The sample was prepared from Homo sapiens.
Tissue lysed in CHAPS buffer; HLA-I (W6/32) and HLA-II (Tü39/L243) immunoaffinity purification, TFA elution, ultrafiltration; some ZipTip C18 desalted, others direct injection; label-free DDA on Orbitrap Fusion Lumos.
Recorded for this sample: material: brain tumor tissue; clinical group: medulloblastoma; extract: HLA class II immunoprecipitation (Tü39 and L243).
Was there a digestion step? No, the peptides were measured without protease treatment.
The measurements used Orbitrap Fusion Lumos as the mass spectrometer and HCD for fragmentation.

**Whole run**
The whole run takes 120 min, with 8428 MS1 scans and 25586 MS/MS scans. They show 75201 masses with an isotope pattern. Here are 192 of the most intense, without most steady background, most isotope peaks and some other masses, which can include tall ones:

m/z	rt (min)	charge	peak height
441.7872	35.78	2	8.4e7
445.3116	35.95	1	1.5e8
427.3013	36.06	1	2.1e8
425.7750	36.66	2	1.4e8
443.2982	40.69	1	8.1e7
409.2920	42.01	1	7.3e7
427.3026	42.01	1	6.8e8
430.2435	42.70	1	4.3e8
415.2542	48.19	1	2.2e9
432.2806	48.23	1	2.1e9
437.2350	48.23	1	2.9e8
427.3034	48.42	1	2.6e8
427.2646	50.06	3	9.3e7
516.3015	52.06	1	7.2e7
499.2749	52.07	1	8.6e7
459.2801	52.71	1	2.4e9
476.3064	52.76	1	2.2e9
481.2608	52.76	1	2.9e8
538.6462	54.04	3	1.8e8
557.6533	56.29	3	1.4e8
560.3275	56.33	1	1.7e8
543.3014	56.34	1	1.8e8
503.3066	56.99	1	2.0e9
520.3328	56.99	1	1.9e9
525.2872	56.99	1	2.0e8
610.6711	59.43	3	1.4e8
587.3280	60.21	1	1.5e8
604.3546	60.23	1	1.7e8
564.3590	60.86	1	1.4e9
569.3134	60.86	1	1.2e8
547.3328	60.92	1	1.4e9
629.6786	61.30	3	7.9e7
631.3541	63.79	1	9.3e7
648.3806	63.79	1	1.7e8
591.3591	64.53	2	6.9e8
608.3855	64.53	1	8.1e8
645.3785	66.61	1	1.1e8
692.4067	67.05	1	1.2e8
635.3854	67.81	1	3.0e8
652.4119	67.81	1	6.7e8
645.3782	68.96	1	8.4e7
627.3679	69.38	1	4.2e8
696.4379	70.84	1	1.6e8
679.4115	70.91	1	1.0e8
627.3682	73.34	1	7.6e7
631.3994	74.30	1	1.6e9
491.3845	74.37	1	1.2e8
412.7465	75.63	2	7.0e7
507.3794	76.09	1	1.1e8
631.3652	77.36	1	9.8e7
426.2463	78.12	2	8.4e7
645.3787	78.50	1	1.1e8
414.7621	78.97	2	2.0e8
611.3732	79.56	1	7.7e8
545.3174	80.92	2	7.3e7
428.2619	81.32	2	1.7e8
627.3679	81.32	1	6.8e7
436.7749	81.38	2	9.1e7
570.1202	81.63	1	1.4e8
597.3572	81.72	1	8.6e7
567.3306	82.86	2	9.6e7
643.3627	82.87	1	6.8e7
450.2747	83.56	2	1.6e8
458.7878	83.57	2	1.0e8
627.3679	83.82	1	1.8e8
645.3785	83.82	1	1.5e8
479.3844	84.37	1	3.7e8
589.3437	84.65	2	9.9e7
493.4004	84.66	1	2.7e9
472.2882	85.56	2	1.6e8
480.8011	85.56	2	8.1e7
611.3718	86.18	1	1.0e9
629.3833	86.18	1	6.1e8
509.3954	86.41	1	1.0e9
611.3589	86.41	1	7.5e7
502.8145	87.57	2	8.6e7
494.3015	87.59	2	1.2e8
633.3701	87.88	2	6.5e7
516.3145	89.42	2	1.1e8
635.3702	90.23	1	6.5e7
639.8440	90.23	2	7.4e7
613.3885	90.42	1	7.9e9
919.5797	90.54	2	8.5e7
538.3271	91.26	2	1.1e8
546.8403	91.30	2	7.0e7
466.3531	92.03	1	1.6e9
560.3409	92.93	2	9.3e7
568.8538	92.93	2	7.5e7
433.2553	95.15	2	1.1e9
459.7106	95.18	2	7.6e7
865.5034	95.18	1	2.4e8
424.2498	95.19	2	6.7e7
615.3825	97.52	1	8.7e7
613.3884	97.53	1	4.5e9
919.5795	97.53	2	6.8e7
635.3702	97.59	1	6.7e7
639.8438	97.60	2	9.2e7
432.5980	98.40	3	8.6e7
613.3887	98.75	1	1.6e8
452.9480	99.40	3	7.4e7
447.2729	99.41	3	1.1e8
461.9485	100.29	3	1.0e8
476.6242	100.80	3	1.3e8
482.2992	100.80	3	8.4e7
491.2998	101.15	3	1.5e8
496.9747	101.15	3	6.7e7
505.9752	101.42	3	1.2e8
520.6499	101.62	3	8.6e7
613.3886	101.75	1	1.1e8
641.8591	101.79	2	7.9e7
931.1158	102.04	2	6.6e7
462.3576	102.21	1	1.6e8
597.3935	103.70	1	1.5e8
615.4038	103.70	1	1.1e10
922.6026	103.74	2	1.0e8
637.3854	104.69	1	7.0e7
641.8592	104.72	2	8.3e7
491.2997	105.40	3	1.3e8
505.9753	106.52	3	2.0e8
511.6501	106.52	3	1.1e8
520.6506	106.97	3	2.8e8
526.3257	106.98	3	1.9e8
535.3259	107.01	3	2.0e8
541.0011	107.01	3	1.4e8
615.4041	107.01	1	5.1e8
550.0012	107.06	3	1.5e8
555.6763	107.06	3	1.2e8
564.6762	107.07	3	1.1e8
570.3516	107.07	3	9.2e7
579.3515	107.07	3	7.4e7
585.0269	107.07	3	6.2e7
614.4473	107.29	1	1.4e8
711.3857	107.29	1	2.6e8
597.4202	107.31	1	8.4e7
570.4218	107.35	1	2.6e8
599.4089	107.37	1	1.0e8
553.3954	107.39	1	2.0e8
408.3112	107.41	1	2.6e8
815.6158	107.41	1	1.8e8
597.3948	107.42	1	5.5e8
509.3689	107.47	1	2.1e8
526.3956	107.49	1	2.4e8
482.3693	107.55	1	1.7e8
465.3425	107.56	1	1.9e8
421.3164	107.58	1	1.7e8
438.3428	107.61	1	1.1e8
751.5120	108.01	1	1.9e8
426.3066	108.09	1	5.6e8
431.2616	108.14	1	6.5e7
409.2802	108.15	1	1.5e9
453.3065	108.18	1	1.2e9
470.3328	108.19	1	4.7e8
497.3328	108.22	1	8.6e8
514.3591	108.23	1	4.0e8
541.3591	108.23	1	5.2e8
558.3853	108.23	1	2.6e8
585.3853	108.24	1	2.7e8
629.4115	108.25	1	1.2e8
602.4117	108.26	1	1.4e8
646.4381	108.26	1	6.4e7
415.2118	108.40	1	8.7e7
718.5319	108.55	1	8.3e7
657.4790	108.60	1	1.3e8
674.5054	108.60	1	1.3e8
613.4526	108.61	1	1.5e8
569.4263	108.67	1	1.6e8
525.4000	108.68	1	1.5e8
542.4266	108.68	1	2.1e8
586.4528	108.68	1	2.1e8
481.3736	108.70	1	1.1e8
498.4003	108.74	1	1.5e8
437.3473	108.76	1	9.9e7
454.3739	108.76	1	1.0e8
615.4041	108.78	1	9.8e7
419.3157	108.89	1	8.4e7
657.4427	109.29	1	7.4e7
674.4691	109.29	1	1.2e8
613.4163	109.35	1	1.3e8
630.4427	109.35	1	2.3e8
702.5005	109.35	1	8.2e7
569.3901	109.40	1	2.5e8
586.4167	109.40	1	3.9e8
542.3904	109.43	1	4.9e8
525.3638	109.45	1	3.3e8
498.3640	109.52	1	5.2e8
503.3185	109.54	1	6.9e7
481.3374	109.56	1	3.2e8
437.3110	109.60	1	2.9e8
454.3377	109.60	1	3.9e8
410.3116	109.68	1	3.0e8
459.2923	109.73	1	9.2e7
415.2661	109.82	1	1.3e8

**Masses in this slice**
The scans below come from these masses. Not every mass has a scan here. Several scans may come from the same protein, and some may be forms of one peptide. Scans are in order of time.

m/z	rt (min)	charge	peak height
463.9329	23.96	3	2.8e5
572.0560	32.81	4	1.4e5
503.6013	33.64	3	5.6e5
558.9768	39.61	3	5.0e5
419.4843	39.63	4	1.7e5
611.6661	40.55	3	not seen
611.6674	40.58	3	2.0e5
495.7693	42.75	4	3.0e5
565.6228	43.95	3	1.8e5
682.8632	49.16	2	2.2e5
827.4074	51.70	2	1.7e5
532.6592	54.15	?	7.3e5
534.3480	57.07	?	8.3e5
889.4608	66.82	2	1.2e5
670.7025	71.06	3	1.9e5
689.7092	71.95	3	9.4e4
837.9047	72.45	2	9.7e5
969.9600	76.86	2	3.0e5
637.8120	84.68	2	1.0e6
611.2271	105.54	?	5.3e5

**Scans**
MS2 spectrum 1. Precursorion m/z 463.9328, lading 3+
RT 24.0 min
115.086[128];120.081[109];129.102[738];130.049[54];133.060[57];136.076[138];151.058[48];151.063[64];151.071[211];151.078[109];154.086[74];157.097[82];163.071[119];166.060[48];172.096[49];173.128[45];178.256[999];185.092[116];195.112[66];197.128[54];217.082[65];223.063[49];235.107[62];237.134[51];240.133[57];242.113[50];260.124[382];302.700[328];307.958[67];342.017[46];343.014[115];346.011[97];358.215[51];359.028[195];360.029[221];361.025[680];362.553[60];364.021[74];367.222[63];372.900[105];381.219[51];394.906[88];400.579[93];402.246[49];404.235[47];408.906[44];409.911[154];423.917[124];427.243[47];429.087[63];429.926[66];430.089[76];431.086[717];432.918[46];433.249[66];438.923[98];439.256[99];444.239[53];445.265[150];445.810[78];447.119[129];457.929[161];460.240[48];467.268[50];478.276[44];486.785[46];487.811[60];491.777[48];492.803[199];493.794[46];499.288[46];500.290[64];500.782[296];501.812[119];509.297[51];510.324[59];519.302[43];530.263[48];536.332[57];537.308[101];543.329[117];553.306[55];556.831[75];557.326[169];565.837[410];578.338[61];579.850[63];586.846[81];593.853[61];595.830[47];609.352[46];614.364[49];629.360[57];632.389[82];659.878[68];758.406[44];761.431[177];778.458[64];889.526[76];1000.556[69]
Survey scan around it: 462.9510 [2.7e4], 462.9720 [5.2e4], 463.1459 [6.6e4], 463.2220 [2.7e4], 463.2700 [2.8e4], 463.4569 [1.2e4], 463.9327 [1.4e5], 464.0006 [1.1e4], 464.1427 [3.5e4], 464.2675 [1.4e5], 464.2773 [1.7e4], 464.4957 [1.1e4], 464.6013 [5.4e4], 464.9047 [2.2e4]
Annotated peaks:
- imm. Y, 136.08
- y2, 163.07
- y3-H2O, 242.11
- y3, 260.12
- b6^2, 381.22
- y8-H2O^2, 427.24
- b7^2, 445.27
- precursor-H2O^3, 457.93
- b8-H2O^2, 492.80
- internal EKIQ, 499.29
- b8^2, 501.81
- b4, 519.30
- b9-H2O^2, 556.83
- b9-NH3^2, 557.33
- b9^2, 565.84
- y10^2, 595.83
- b10^2, 614.36
- y6, 629.36
- b5, 632.39
- y11^2, 659.88
- y7, 758.41
- b6, 761.43
- b7, 889.53
Best candidate: AKRYIEKIQPSG [secure]
From: Inter-alpha-trypsin inhibitor heavy chain H2 (ITIH2, P19823)

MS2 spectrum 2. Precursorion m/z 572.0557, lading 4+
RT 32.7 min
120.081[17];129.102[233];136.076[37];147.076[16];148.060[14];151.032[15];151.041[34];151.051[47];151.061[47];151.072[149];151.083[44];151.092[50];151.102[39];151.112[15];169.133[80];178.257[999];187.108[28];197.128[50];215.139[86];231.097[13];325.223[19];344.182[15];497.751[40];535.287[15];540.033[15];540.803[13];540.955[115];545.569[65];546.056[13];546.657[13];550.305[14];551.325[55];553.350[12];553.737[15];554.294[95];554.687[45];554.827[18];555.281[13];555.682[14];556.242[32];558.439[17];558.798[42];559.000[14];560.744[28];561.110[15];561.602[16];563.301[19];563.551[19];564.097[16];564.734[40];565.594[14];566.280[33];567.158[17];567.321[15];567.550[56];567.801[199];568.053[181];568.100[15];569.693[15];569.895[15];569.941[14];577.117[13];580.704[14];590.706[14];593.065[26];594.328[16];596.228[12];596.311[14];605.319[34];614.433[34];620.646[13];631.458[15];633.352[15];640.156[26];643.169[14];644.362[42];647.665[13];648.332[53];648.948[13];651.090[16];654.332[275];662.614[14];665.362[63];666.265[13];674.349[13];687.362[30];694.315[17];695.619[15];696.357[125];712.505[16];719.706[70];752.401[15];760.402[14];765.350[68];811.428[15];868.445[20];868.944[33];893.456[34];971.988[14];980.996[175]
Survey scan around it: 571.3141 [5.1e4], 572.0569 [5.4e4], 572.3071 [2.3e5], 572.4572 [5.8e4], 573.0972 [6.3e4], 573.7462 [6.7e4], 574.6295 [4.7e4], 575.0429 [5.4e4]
Annotated peaks:
- imm. F, 120.08
- y1, 148.06
- b3, 325.22
- y8^2, 497.75
- y18^4, 540.03
- y13^3, 540.96
- y9^2, 566.28
- precursor-H2O^4, 567.55
- precursor-NH3^4, 567.80
- precursor-NH3^4 13C, 568.05
- b6-NH3, 648.33
- y16^3, 654.33
- b6, 665.36
- y17^3, 687.36
- y5, 694.32
- y11^2, 696.36
- y18^3, 719.71
- y12^2, 760.40
- y6, 765.35
- y14^2, 868.45
- y14^2 13C, 868.94
- y7, 893.46
- y16-H2O^2, 971.99
- y16^2, 981.00
Best candidate: KPVPQDTKFIHTKANRFEE [secure]
From: Neuroligin-3 (NLGN3, Q9NZ94)

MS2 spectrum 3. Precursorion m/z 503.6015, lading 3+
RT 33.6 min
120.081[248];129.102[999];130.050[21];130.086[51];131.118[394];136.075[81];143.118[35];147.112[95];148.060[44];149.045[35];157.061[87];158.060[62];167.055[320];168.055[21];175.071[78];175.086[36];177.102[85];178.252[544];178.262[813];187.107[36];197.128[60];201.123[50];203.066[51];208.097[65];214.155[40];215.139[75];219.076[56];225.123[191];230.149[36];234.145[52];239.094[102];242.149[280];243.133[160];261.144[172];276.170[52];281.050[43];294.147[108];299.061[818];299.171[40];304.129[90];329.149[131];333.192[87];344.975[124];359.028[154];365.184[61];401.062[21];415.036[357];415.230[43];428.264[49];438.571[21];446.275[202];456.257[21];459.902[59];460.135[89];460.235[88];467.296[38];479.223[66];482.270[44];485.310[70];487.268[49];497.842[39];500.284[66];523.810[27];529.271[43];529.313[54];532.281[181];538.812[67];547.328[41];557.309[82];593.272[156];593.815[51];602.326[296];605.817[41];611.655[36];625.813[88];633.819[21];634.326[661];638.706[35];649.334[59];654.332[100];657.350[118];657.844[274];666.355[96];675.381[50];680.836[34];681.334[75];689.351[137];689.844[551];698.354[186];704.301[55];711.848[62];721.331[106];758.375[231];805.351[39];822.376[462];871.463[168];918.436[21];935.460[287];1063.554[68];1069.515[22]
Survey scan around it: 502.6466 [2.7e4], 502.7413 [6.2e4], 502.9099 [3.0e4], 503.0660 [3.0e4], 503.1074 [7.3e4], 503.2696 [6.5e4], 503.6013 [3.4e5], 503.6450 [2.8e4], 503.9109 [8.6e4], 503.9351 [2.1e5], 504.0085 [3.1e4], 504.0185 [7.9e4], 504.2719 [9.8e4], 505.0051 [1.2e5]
Annotated peaks:
- imm. F, 120.08
- y1-H2O, 129.10
- y1-NH3, 130.09
- y1, 147.11
- a2, 214.16
- b2-NH3, 225.12
- y2-CH4SO, 230.15
- b2, 242.15
- y2, 294.15
- b3, 299.17
- internal GFK, 333.19
- y3, 365.18
- y4-CH4SO, 415.23
- internal GFKI, 446.28
- y4, 479.22
- precursor-CH4SO^3, 482.27
- y9-CH4SO^2, 500.28
- y5-CH4SO, 529.27
- y9^2, 532.28
- b5-NH3, 557.31
- y5, 593.27
- y11-CH4SO^2, 602.33
- y10^2, 605.82
- y11-NH3^2, 625.81
- y11^2, 634.33
- y12-CH4SO^2, 666.36
- y12-H2O^2, 689.35
- y12-NH3^2, 689.84
- y12^2, 698.35
- y6-NH3, 704.30
- y6, 721.33
- y7-CH4SO, 758.38
- y7-NH3, 805.35
- y7, 822.38
- y8-CH4SO, 871.46
- y8-NH3, 918.44
- y8, 935.46
- y9, 1063.55
Best candidate: LQGFKITQNNAM(ox)K [secure]
From: U1 small nuclear ribonucleoprotein A (SNRPA, P09012)

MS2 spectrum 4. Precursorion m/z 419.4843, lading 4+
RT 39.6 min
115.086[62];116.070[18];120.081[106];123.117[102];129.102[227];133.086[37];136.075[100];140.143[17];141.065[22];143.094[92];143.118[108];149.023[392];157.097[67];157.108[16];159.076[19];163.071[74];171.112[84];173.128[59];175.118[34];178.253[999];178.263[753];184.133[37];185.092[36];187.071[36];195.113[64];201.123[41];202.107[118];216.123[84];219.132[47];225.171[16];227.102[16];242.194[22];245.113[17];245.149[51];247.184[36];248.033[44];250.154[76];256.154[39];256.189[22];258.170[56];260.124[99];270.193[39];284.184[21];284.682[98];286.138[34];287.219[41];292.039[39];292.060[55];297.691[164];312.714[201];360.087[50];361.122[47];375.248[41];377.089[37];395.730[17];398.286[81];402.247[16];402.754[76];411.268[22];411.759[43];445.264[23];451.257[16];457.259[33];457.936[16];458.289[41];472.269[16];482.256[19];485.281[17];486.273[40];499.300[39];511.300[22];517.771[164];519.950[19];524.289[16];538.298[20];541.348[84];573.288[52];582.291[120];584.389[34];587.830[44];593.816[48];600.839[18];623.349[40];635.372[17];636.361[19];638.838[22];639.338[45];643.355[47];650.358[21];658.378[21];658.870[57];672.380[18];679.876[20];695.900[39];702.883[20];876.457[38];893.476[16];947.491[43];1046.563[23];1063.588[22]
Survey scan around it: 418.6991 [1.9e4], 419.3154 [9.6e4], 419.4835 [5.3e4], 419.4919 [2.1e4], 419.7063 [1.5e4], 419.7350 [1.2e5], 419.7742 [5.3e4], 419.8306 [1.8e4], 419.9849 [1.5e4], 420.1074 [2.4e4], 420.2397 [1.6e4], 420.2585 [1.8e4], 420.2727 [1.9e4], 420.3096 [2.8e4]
Compared with scan 1, the neutral mass is about 285.13 Da heavier. Recurring here: that scan's y2 and y3. Moved by the same mass, divided by the ion's charge: that scan's b6 to 1046.56 (b9 here), b7^2 to 587.83 (b10^2 here).
Annotated peaks:
- imm. Y, 136.08
- a2, 143.12
- y2, 163.07
- b2, 171.11
- y3, 260.12
- b3, 286.14
- y9^2, 517.77
- b10^2, 587.83
- b11-H2O^2, 635.37
- b9, 1046.56
Best candidate: VADAKRYIEKIQPSG [probable]
From: Inter-alpha-trypsin inhibitor heavy chain H2 (ITIH2, P19823)

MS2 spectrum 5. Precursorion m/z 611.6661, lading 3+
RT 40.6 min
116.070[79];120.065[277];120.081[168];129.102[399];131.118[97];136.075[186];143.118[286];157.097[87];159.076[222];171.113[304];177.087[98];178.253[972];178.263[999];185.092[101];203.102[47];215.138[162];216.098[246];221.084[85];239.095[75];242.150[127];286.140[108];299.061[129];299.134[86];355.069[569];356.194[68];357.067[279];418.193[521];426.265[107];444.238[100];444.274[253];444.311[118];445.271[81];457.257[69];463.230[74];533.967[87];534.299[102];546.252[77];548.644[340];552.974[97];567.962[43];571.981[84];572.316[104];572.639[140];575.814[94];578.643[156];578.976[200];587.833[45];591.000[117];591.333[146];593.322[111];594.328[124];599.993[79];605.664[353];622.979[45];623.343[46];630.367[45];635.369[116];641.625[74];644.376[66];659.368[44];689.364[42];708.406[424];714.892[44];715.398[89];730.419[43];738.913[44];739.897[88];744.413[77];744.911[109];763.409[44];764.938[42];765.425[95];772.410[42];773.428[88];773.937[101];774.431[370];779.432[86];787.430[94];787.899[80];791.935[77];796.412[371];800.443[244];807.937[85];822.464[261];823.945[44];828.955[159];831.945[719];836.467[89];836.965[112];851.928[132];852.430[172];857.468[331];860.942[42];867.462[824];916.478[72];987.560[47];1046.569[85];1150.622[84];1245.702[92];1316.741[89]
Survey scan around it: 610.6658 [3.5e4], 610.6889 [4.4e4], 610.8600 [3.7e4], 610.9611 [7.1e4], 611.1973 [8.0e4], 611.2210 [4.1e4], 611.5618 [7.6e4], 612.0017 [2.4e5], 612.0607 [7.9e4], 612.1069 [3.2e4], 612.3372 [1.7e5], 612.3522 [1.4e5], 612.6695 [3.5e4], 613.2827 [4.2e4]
Compared with scan 4, this peptide measures about 158.07 Da heavier. The peaks in common include scan 4's b2, b3, b9 and b10^2. Shifted by that mass: scan 4's y3 to 418.19 (y5 here).
Annotated peaks:
- y1, 120.07
- imm. Y, 136.08
- a2, 143.12
- y2-H2O, 159.08
- b2, 171.11
- y2, 177.09
- y3-H2O, 216.10
- b3, 286.14
- internal PSGG, 299.13
- y5, 418.19
- y6, 546.25
- y16^3, 578.64
- y16^3 13C, 578.98
- b10^2, 587.83
- precursor-H2O^3, 605.66
- b11-H2O^2, 635.37
- b11^2, 644.38
- b12^2, 708.41
- y13^2, 738.91
- y14-H2O^2, 765.43
- y14^2, 774.43
- y8, 787.43
- b14-NH3^2, 791.94
- b14^2, 800.44
- b15^2, 828.96
- y15^2, 831.95
- b16^2, 857.47
- y16^2, 867.46
- y9, 916.48
- b9, 1046.57
Best candidate: VADAKRYIEKIQPSGGT [secure]
From: Inter-alpha-trypsin inhibitor heavy chain H2 (ITIH2, P19823)

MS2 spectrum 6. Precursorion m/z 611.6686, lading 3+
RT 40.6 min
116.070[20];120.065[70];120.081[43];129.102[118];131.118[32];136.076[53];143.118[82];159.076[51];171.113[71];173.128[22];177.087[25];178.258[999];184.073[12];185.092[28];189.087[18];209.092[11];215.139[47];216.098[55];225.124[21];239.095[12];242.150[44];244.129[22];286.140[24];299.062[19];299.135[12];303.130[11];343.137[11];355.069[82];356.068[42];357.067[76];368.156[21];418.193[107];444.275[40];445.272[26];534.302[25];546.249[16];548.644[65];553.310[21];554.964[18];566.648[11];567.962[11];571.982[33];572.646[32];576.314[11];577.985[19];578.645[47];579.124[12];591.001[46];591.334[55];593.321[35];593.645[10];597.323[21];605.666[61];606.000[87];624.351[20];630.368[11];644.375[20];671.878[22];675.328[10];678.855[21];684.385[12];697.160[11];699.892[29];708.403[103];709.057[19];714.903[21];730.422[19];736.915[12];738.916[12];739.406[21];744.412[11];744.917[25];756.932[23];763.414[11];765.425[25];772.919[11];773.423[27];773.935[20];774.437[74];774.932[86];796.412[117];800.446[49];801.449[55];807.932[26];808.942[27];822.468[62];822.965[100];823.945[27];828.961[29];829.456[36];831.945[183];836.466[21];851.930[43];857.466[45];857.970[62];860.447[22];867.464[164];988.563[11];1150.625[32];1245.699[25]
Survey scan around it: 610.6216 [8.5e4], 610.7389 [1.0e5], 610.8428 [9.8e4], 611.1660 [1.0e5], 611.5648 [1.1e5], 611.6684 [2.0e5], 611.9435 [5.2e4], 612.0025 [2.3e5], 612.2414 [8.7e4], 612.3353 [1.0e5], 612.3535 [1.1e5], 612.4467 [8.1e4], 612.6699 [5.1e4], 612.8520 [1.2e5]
The same precursor as scan 5 and at about the same time. Shared peaks include scan 5's y2, y5, y6, y13^2, y14^2, y15^2, y16^2 and y16^3.
Annotated peaks:
- y1, 120.07
- imm. Y, 136.08
- a2, 143.12
- y2-H2O, 159.08
- b2, 171.11
- y2, 177.09
- y3-H2O, 216.10
- b3, 286.14
- internal PSGG, 299.14
- y4-H2O, 303.13
- y5, 418.19
- y6, 546.25
- y15^3, 554.96
- y16^3, 578.65
- precursor-H2O^3, 605.67
- precursor-H2O^3 13C, 606.00
- b6-NH3, 624.35
- b11^2, 644.38
- b12-NH3^2, 699.89
- b12^2, 708.40
- y13^2, 738.92
- b13^2, 756.93
- y14-H2O^2, 765.43
- y14^2, 774.44
- y14^2 13C, 774.93
- b14^2, 800.45
- b15^2, 828.96
- b15^2 13C, 829.46
- y15^2, 831.95
- b16^2, 857.47
- b16^2 13C, 857.97
- y16^2, 867.46
Best candidate: VADAKRYIEKIQPSGGT [secure]
From: Inter-alpha-trypsin inhibitor heavy chain H2 (ITIH2, P19823)

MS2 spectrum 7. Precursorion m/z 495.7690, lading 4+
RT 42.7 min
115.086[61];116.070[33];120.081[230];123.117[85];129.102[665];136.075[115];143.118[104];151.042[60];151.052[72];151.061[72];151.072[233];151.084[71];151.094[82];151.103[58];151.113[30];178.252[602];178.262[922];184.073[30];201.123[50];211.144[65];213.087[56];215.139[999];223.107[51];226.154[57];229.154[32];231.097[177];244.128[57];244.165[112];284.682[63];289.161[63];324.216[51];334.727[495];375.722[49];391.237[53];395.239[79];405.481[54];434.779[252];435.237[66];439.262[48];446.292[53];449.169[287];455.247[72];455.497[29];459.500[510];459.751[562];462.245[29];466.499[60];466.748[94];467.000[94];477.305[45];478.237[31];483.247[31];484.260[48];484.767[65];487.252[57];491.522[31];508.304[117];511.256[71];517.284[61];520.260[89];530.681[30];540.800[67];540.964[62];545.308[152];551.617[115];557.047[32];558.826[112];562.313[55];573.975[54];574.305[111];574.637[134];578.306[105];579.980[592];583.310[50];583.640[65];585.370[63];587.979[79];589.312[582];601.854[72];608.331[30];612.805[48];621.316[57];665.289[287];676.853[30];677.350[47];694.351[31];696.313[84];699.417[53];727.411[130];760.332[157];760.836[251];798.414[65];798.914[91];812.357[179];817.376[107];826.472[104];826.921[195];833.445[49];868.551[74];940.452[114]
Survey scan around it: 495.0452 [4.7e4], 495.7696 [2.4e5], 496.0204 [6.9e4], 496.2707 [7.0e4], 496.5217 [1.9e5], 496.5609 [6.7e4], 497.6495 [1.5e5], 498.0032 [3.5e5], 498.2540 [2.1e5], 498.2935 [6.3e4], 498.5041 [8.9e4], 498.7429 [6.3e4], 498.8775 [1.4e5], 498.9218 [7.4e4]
Annotated peaks:
- imm. F, 120.08
- imm. Y, 136.08
- y2, 215.14
- y12^3, 439.26
- b8-H2O^2, 511.26
- b8^2, 520.26
- b14^3, 551.62
- b15^3, 589.31
- b10^2, 612.81
- b5, 665.29
- b11^2, 676.85
- b11^2 13C, 677.35
- b13^2, 798.41
- b13^2 13C, 798.91
- b6, 812.36
- b14^2, 826.92
- b7, 940.45
Best candidate: TDRYEFKVNAKDKGIPV [secure]
From: Protocadherin-7 (PCDH7, O60245)

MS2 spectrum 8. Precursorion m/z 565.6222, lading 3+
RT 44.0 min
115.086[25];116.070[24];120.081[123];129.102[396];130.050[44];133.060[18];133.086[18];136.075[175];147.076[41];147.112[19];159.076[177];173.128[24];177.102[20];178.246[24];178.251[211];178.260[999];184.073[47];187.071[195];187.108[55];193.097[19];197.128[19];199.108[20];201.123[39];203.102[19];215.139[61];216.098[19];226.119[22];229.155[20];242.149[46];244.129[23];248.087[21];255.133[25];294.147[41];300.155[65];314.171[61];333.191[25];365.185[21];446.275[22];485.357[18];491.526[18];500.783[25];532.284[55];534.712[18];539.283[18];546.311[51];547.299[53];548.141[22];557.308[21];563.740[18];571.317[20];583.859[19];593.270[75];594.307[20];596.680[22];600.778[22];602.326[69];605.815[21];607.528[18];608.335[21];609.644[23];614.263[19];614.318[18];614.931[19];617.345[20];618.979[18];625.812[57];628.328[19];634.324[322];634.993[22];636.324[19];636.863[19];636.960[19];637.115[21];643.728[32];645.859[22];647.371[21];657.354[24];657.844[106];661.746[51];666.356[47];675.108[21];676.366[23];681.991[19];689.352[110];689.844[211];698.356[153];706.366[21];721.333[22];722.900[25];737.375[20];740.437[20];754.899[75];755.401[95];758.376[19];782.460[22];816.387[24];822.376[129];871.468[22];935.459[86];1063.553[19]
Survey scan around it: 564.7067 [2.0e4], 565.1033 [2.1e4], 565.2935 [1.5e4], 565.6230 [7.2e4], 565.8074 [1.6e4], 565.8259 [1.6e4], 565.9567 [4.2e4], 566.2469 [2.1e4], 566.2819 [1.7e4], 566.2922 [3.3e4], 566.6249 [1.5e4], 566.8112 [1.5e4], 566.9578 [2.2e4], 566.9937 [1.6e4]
Against scan 3, this peptide measures about 186.06 Da heavier. Shared peaks include scan 3's y6, y7, y8, y9, y9^2, y10^2, y11^2 and y12^2.
Annotated peaks:
- imm. F, 120.08
- y1-H2O, 129.10
- y1, 147.11
- a2, 159.08
- b2, 187.07
- y2, 294.15
- b3, 300.16
- internal GFK, 333.19
- y3, 365.19
- internal GFKI, 446.28
- y9^2, 532.28
- y5, 593.27
- y11-CH4SO^2, 602.33
- y10^2, 605.82
- y11-NH3^2, 625.81
- y11^2, 634.32
- y12-CH4SO^2, 666.36
- y12-H2O^2, 689.35
- y12-NH3^2, 689.84
- y12^2, 698.36
- y6, 721.33
- y13-CH4SO^2, 722.90
- y13^2, 754.90
- y13^2 13C, 755.40
- y7-CH4SO, 758.38
- y7, 822.38
- y8-CH4SO, 871.47
- y8, 935.46
- y9, 1063.55
Best candidate: DALQGFKITQNNAM(ox)K [secure]
From: U1 small nuclear ribonucleoprotein A (SNRPA, P09012)

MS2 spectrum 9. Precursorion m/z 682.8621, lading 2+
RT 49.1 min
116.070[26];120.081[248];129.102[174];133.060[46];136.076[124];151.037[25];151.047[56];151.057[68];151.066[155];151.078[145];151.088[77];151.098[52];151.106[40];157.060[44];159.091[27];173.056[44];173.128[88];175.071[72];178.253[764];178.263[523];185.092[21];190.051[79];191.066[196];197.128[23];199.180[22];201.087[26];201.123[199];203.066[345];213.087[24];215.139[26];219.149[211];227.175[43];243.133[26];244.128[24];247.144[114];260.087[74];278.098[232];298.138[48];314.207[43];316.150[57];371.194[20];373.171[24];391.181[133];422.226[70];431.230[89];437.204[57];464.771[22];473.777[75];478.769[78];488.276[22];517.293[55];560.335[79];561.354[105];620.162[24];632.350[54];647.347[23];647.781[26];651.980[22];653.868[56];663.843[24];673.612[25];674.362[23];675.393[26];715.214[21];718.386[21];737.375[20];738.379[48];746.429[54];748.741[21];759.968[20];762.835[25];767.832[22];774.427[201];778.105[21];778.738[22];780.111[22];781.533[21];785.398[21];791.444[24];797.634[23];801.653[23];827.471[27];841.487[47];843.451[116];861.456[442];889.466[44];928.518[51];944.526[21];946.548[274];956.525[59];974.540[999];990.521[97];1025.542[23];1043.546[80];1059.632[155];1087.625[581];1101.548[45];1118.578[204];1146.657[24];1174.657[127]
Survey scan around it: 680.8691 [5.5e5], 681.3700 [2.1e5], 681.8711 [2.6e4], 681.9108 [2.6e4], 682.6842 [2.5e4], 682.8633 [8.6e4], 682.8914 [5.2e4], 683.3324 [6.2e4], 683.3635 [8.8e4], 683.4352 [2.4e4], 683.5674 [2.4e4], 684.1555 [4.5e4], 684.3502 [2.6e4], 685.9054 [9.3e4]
Annotated peaks:
- imm. F, 120.08
- y2-H2O, 173.06
- internal SI-CO, 173.13
- internal SD-CO, 175.07
- y2, 191.07
- internal IL-CO, 199.18
- internal SI, 201.12
- internal SD, 203.07
- a2, 219.15
- internal IL, 227.18
- b2, 247.14
- y3-H2O, 260.09
- y3, 278.10
- internal LSD-H2O, 298.14
- internal SIL, 314.21
- internal LSD, 316.15
- y4-H2O, 373.17
- y4, 391.18
- b8-H2O^2, 422.23
- b8^2, 431.23
- b9-H2O^2, 478.77
- b5, 632.35
- a7, 746.43
- b7, 774.43
- b8-H2O, 843.45
- b8, 861.46
- y9, 889.47
- a9, 946.55
- b9-H2O, 956.53
- b9, 974.54
- y10, 990.52
- a10, 1059.63
- b10, 1087.63
- y11-NH3, 1101.55
- y11, 1118.58
- a11, 1146.66
- b11, 1174.66
Best candidate: FVQTRAASILSDG [secure]
From: Cholesteryl ester transfer protein (CETP, P11597)

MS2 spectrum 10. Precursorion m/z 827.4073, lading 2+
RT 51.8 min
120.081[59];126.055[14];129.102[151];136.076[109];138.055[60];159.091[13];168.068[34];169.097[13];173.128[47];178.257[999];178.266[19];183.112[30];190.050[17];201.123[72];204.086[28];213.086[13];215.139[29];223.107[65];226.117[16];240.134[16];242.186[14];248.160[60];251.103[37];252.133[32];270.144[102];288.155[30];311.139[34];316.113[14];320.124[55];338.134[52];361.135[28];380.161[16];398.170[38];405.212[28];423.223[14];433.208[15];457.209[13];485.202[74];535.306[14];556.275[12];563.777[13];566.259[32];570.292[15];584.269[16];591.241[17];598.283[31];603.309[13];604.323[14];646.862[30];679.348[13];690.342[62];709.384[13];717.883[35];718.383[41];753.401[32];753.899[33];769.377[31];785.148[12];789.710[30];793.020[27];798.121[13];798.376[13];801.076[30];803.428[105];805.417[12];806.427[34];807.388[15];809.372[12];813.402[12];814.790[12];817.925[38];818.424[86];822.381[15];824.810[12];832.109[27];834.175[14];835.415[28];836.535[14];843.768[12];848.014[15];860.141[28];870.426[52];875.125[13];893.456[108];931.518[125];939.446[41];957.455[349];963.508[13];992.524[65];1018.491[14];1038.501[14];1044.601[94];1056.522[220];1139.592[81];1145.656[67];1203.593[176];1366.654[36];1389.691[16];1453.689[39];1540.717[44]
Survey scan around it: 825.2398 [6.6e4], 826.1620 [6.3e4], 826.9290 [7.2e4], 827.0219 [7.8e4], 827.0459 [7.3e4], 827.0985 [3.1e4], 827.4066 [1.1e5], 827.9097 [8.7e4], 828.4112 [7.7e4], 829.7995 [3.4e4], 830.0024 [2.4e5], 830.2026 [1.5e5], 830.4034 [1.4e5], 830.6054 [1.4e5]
Annotated peaks:
- imm. F, 120.08
- imm. Y, 136.08
- a2, 173.13
- b2-H2O, 183.11
- b2, 201.12
- y2, 248.16
- b3-H2O, 270.14
- b3, 288.16
- internal SSY-H2O, 320.12
- internal SSY, 338.13
- internal SYF-H2O, 380.16
- internal SYF, 398.17
- b4-H2O, 433.21
- internal SSYF, 485.20
- y5, 535.31
- a5, 570.29
- b5, 598.28
- y6-H2O, 604.32
- b6-H2O, 679.35
- y7, 769.38
- y8-CH4SO, 806.43
- y8, 870.43
- y9-CH4SO, 893.46
- y9-H2O, 939.45
- y9, 957.46
- y10-CH4SO, 992.52
- y10, 1056.52
- y11-CH4SO, 1139.59
- y11, 1203.59
- y12, 1366.65
- y13-CH4SO, 1389.69
- y13, 1453.69
- y14, 1540.72
Best candidate: ISSYFVSTM(ox)SSSIKT [secure]
From: Core histone macro-H2A.1 (MACROH2A1, O75367)

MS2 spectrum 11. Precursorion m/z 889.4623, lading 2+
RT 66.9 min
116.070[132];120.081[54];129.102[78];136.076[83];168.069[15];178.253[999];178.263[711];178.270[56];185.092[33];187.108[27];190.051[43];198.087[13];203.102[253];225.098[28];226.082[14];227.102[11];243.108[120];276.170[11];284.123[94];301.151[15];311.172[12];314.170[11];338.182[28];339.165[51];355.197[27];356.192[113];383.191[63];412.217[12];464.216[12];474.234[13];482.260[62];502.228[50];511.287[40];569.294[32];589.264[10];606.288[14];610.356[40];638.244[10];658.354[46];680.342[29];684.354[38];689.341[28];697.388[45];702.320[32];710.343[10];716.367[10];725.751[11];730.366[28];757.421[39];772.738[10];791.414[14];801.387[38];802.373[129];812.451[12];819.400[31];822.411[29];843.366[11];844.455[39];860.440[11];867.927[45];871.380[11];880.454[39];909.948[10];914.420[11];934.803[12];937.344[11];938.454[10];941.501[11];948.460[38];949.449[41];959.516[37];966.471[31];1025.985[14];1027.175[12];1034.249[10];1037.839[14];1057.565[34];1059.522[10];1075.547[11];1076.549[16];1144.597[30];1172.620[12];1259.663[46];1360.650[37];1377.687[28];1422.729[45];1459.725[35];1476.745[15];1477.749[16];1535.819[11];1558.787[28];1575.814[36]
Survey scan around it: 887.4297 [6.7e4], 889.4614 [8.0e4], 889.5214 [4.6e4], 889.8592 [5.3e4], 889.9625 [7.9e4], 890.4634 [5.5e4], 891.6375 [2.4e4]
Annotated peaks:
- y1, 116.07
- imm. F, 120.08
- imm. Y, 136.08
- y2-H2O, 185.09
- y2, 203.10
- b2-H2O, 225.10
- b2-NH3, 226.08
- b2, 243.11
- internal PAD, 284.12
- internal SNV, 301.15
- internal DVV, 314.17
- b3-H2O, 338.18
- b3-NH3, 339.17
- b3, 356.19
- internal PADV, 383.19
- internal KPAD, 412.22
- internal YSNV, 464.22
- internal PADVV, 482.26
- b4-NH3, 502.23
- y6-H2O, 569.29
- b5-NH3, 589.26
- b5, 606.29
- b12-H2O^2, 680.34
- y7, 684.35
- b12^2, 689.34
- b6-H2O, 702.32
- b13-NH3^2, 730.37
- b7-H2O, 801.39
- b7-NH3, 802.37
- y8, 812.45
- b7, 819.40
- precursor-H2O^2, 880.45
- y9-H2O, 941.50
- b8-H2O, 948.46
- b8-NH3, 949.45
- y9, 959.52
- b8, 966.47
- b9-H2O, 1076.55
- y11, 1172.62
- y12, 1259.66
- b12-NH3, 1360.65
- b12, 1377.69
- y13, 1422.73
- b13-NH3, 1459.73
- b13, 1476.75
- b13 13C, 1477.75
- y14, 1535.82
- b14-NH3, 1558.79
- b14, 1575.81
Best candidate: QNLYSNVFKPADVVSP [secure]
From: C3a anaphylatoxin chemotactic receptor (C3AR1, Q16581)

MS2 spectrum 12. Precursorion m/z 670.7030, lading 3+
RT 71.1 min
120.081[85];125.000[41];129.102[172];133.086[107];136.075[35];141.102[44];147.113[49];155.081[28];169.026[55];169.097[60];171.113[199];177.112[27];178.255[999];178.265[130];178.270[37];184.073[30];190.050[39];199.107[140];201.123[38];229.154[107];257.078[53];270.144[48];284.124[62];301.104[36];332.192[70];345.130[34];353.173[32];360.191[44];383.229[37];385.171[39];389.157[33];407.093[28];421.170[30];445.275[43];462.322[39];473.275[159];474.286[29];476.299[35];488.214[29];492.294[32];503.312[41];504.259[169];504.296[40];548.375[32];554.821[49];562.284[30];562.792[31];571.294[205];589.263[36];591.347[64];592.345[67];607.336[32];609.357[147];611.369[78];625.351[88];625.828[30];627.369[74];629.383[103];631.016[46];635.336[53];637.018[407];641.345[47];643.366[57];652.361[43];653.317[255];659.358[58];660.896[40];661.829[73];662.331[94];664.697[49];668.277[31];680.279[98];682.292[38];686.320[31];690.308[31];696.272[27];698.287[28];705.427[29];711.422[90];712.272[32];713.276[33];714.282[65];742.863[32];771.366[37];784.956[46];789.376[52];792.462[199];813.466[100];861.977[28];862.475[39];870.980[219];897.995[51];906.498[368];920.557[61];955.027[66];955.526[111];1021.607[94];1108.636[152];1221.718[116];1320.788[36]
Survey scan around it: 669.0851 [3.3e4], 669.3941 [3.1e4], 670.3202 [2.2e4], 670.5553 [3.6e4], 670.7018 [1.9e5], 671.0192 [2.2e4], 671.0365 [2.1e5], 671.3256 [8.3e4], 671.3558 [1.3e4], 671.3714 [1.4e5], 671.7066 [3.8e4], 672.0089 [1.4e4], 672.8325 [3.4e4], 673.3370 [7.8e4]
Annotated peaks:
- imm. F, 120.08
- y1-H2O, 129.10
- y1, 147.11
- a2, 171.11
- b2, 199.11
- b3, 270.14
- internal PAD, 284.12
- y3, 332.19
- b4, 385.17
- internal DGFT, 421.17
- y4, 445.28
- internal PADGF, 488.21
- y10^2, 554.82
- b6, 589.26
- y5, 592.35
- y11^2, 611.37
- y18^3, 637.02
- y12^2, 660.90
- precursor-H2O^3, 664.70
- b7, 690.31
- y6, 705.43
- y13^2, 711.42
- b8-H2O, 771.37
- y14^2, 784.96
- b8, 789.38
- y7, 792.46
- y15^2, 813.47
- y16-H2O^2, 861.98
- y16-H2O^2 13C, 862.48
- y16^2, 870.98
- y17^2, 906.50
- y8, 920.56
- y18^2, 955.03
- y18^2 13C, 955.53
- y9, 1021.61
- y10, 1108.64
- y11, 1221.72
- y12, 1320.79
Best candidate: TPADGFTVLSTKSLFLGQK [secure]
From: Core histone macro-H2A.1 (MACROH2A1, O75367)

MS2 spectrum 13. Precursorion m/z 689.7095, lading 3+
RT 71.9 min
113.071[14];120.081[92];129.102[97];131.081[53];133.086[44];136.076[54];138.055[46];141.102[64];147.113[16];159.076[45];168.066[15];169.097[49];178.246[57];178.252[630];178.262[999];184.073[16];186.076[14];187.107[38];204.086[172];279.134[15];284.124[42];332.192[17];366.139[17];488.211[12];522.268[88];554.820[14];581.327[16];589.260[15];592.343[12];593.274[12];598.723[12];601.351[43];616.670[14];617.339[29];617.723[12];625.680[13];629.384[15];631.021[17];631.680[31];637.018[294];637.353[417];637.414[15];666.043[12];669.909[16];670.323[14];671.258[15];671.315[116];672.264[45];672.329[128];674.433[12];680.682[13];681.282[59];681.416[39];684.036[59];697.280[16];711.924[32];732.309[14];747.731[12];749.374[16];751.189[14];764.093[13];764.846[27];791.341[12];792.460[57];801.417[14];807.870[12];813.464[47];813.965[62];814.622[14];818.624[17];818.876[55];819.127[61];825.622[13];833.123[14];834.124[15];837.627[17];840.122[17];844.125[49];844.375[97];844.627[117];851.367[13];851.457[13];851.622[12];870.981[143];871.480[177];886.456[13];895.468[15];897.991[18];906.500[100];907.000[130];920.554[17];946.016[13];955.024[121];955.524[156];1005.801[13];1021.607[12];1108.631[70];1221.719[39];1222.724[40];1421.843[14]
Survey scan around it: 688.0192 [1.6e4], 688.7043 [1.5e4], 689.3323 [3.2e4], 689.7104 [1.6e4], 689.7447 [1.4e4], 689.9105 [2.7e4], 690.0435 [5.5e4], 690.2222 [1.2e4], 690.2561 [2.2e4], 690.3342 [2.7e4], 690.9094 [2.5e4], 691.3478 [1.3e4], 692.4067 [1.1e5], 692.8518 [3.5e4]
Compared with scan 12, this peptide measures about 57.02 Da heavier. Recurring here: scan 12's y10, y10^2, y11, y15^2, y16^2, y17^2, y18^2 and y18^3.
Annotated peaks:
- imm. F, 120.08
- y1-H2O, 129.10
- a2, 131.08
- y1, 147.11
- b2, 159.08
- y3, 332.19
- y10^2, 554.82
- y5, 592.34
- y18^3, 637.02
- y18^3 13C, 637.35
- precursor-NH3^3, 684.04
- y7, 792.46
- y15^2, 813.46
- y15^2 13C, 813.97
- y16^2, 870.98
- y16^2 13C, 871.48
- y17-NH3^2, 897.99
- y17^2, 906.50
- y17^2 13C, 907.00
- y8, 920.55
- y18-H2O^2, 946.02
- y18^2, 955.02
- y18^2 13C, 955.52
- y9, 1021.61
- y10, 1108.63
- y11, 1221.72
- y11 13C, 1222.72
- y13, 1421.84
Best candidate: GTPADGFTVLSTKSLFLGQK [secure]
From: Core histone macro-H2A.1 (MACROH2A1, O75367)

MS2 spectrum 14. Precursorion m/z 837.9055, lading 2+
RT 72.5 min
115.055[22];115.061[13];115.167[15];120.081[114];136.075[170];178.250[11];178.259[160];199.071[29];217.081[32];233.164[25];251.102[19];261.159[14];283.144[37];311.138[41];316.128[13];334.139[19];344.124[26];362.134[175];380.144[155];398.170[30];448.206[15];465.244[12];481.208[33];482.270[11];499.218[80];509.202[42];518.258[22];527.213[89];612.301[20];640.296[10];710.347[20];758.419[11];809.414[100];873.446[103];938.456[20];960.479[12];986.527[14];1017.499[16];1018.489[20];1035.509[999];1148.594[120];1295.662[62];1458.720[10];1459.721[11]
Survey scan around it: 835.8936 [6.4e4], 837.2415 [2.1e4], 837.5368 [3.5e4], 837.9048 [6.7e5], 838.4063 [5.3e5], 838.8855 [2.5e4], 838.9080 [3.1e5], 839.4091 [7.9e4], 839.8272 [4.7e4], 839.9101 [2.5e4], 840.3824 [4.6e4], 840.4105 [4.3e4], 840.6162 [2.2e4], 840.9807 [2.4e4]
Annotated peaks:
- imm. F, 120.08
- imm. Y, 136.08
- b2-H2O, 199.07
- b2, 217.08
- internal FI-CO, 233.16
- internal SY, 251.10
- internal FI, 261.16
- internal YF-CO, 283.14
- internal YF, 311.14
- b3-H2O, 362.13
- b3, 380.14
- internal SYF, 398.17
- internal PEVR, 482.27
- a4, 499.22
- b4-H2O, 509.20
- y9^2, 518.26
- b4, 527.21
- a5, 612.30
- b5, 640.30
- y6, 710.35
- internal PEVRIY, 758.42
- y7, 809.41
- y8, 938.46
- y9-H2O, 1017.50
- y9-NH3, 1018.49
- y9, 1035.51
- y10, 1148.59
- y11, 1295.66
- y12, 1458.72
- y12 13C, 1459.72
Best candidate: ESYFIPEVRIYDSG [secure]
From: Platelet endothelial cell adhesion molecule (PECAM1, P16284)

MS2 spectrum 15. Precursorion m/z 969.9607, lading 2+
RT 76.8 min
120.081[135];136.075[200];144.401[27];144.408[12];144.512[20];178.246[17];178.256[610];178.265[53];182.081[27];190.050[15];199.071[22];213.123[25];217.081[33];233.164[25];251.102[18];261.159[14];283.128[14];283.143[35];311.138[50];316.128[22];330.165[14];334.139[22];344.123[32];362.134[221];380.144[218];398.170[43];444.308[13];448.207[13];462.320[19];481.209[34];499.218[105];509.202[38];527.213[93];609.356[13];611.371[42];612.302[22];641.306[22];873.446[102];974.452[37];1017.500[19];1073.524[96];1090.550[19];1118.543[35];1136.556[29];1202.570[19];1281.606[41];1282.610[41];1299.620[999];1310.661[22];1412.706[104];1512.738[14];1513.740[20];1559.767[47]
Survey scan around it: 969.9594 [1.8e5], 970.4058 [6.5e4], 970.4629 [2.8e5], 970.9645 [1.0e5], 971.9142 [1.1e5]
Compared with scan 14, the neutral mass is about 264.11 Da heavier. The peaks in common include scan 14's b2, b3 and b4. Shifted by that mass: scan 14's y6 to 974.45 (y8 here), y7 to 1073.52 (y9 here), y8 to 1202.57 (y10 here), y9 to 1299.62 (y11 here), y10 to 1412.71 (y12 here).
Annotated peaks:
- imm. F, 120.08
- imm. Y, 136.08
- y1, 182.08
- b2-H2O, 199.07
- b2, 217.08
- internal FI-CO, 233.16
- internal SY, 251.10
- internal FI, 261.16
- y2, 283.13
- internal YF-CO, 283.14
- internal YF, 311.14
- b3-H2O, 362.13
- b3, 380.14
- internal SYF, 398.17
- a4, 499.22
- b4-H2O, 509.20
- b4, 527.21
- y11-H2O^2, 641.31
- y8, 974.45
- y9, 1073.52
- y10, 1202.57
- y11-H2O, 1281.61
- y11-H2O 13C, 1282.61
- y11, 1299.62
- y12, 1412.71
- b12, 1512.74
- b12 13C, 1513.74
- y13, 1559.77
Best candidate: ESYFIPEVRIYDSGTY [secure]
From: Platelet endothelial cell adhesion molecule (PECAM1, P16284)

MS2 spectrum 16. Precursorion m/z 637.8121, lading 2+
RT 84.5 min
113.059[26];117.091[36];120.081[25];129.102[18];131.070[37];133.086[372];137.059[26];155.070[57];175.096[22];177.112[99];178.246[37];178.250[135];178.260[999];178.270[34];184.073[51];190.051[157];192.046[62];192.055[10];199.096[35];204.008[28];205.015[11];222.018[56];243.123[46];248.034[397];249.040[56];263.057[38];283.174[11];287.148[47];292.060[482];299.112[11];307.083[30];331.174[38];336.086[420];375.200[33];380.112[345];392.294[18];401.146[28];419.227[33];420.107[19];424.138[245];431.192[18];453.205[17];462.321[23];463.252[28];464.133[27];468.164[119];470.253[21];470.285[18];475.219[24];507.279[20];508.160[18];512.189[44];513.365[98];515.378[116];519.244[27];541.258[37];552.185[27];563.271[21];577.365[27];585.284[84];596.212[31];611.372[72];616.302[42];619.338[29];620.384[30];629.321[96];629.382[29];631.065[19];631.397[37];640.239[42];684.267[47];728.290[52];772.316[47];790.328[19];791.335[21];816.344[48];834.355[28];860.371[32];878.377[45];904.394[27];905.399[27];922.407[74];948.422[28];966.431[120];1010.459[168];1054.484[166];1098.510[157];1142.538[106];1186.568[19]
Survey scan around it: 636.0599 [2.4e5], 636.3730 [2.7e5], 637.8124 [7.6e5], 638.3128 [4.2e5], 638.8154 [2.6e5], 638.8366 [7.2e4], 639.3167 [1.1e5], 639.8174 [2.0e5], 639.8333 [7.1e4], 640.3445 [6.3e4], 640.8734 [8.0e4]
Annotated peaks: -
Best candidate: not identified

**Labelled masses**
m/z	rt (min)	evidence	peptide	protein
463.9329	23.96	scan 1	AKRYIEKIQPSG	ITIH2
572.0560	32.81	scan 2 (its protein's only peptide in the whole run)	KPVPQDTKFIHTKANRFEE	NLGN3 (rests on one peptide)
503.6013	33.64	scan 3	LQGFKITQNNAM(ox)K	SNRPA
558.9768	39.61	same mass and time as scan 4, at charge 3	VADAKRYIEKIQPSG	ITIH2
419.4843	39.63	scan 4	VADAKRYIEKIQPSG	ITIH2
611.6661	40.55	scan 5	VADAKRYIEKIQPSGGT	ITIH2
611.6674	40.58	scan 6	VADAKRYIEKIQPSGGT	ITIH2
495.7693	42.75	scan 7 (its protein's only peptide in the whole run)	TDRYEFKVNAKDKGIPV	PCDH7 (rests on one peptide)
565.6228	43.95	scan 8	DALQGFKITQNNAM(ox)K	SNRPA
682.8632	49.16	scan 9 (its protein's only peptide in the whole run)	FVQTRAASILSDG	CETP (rests on one peptide)
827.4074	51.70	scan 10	ISSYFVSTM(ox)SSSIKT	MACROH2A1
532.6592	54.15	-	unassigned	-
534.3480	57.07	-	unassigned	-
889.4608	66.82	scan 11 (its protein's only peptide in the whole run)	QNLYSNVFKPADVVSP	C3AR1 (rests on one peptide)
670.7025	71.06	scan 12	TPADGFTVLSTKSLFLGQK	MACROH2A1
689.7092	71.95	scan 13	GTPADGFTVLSTKSLFLGQK	MACROH2A1
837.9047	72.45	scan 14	ESYFIPEVRIYDSG	PECAM1
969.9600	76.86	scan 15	ESYFIPEVRIYDSGTY	PECAM1
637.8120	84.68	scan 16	unassigned	-
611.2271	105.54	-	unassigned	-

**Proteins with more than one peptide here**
- Scans 1, 4, 5 and 6: 3 peptides of Inter-alpha-trypsin inhibitor heavy chain H2 (ITIH2, P19823). These scans cover residues 370-386 of its 946 residues.
- Scans 3 and 8: 2 peptides of U1 small nuclear ribonucleoprotein A (SNRPA, P09012). These scans cover residues 262-276 of its 282 residues.
- Scans 10, 12 and 13: 3 peptides of Core histone macro-H2A.1 (MACROH2A1, O75367). These scans cover residues 177-196 and 331-345 of its 369 residues.
- Scans 14 and 15: 2 peptides of Platelet endothelial cell adhesion molecule (PECAM1, P16284). These scans cover residues 92-107 of its 738 residues.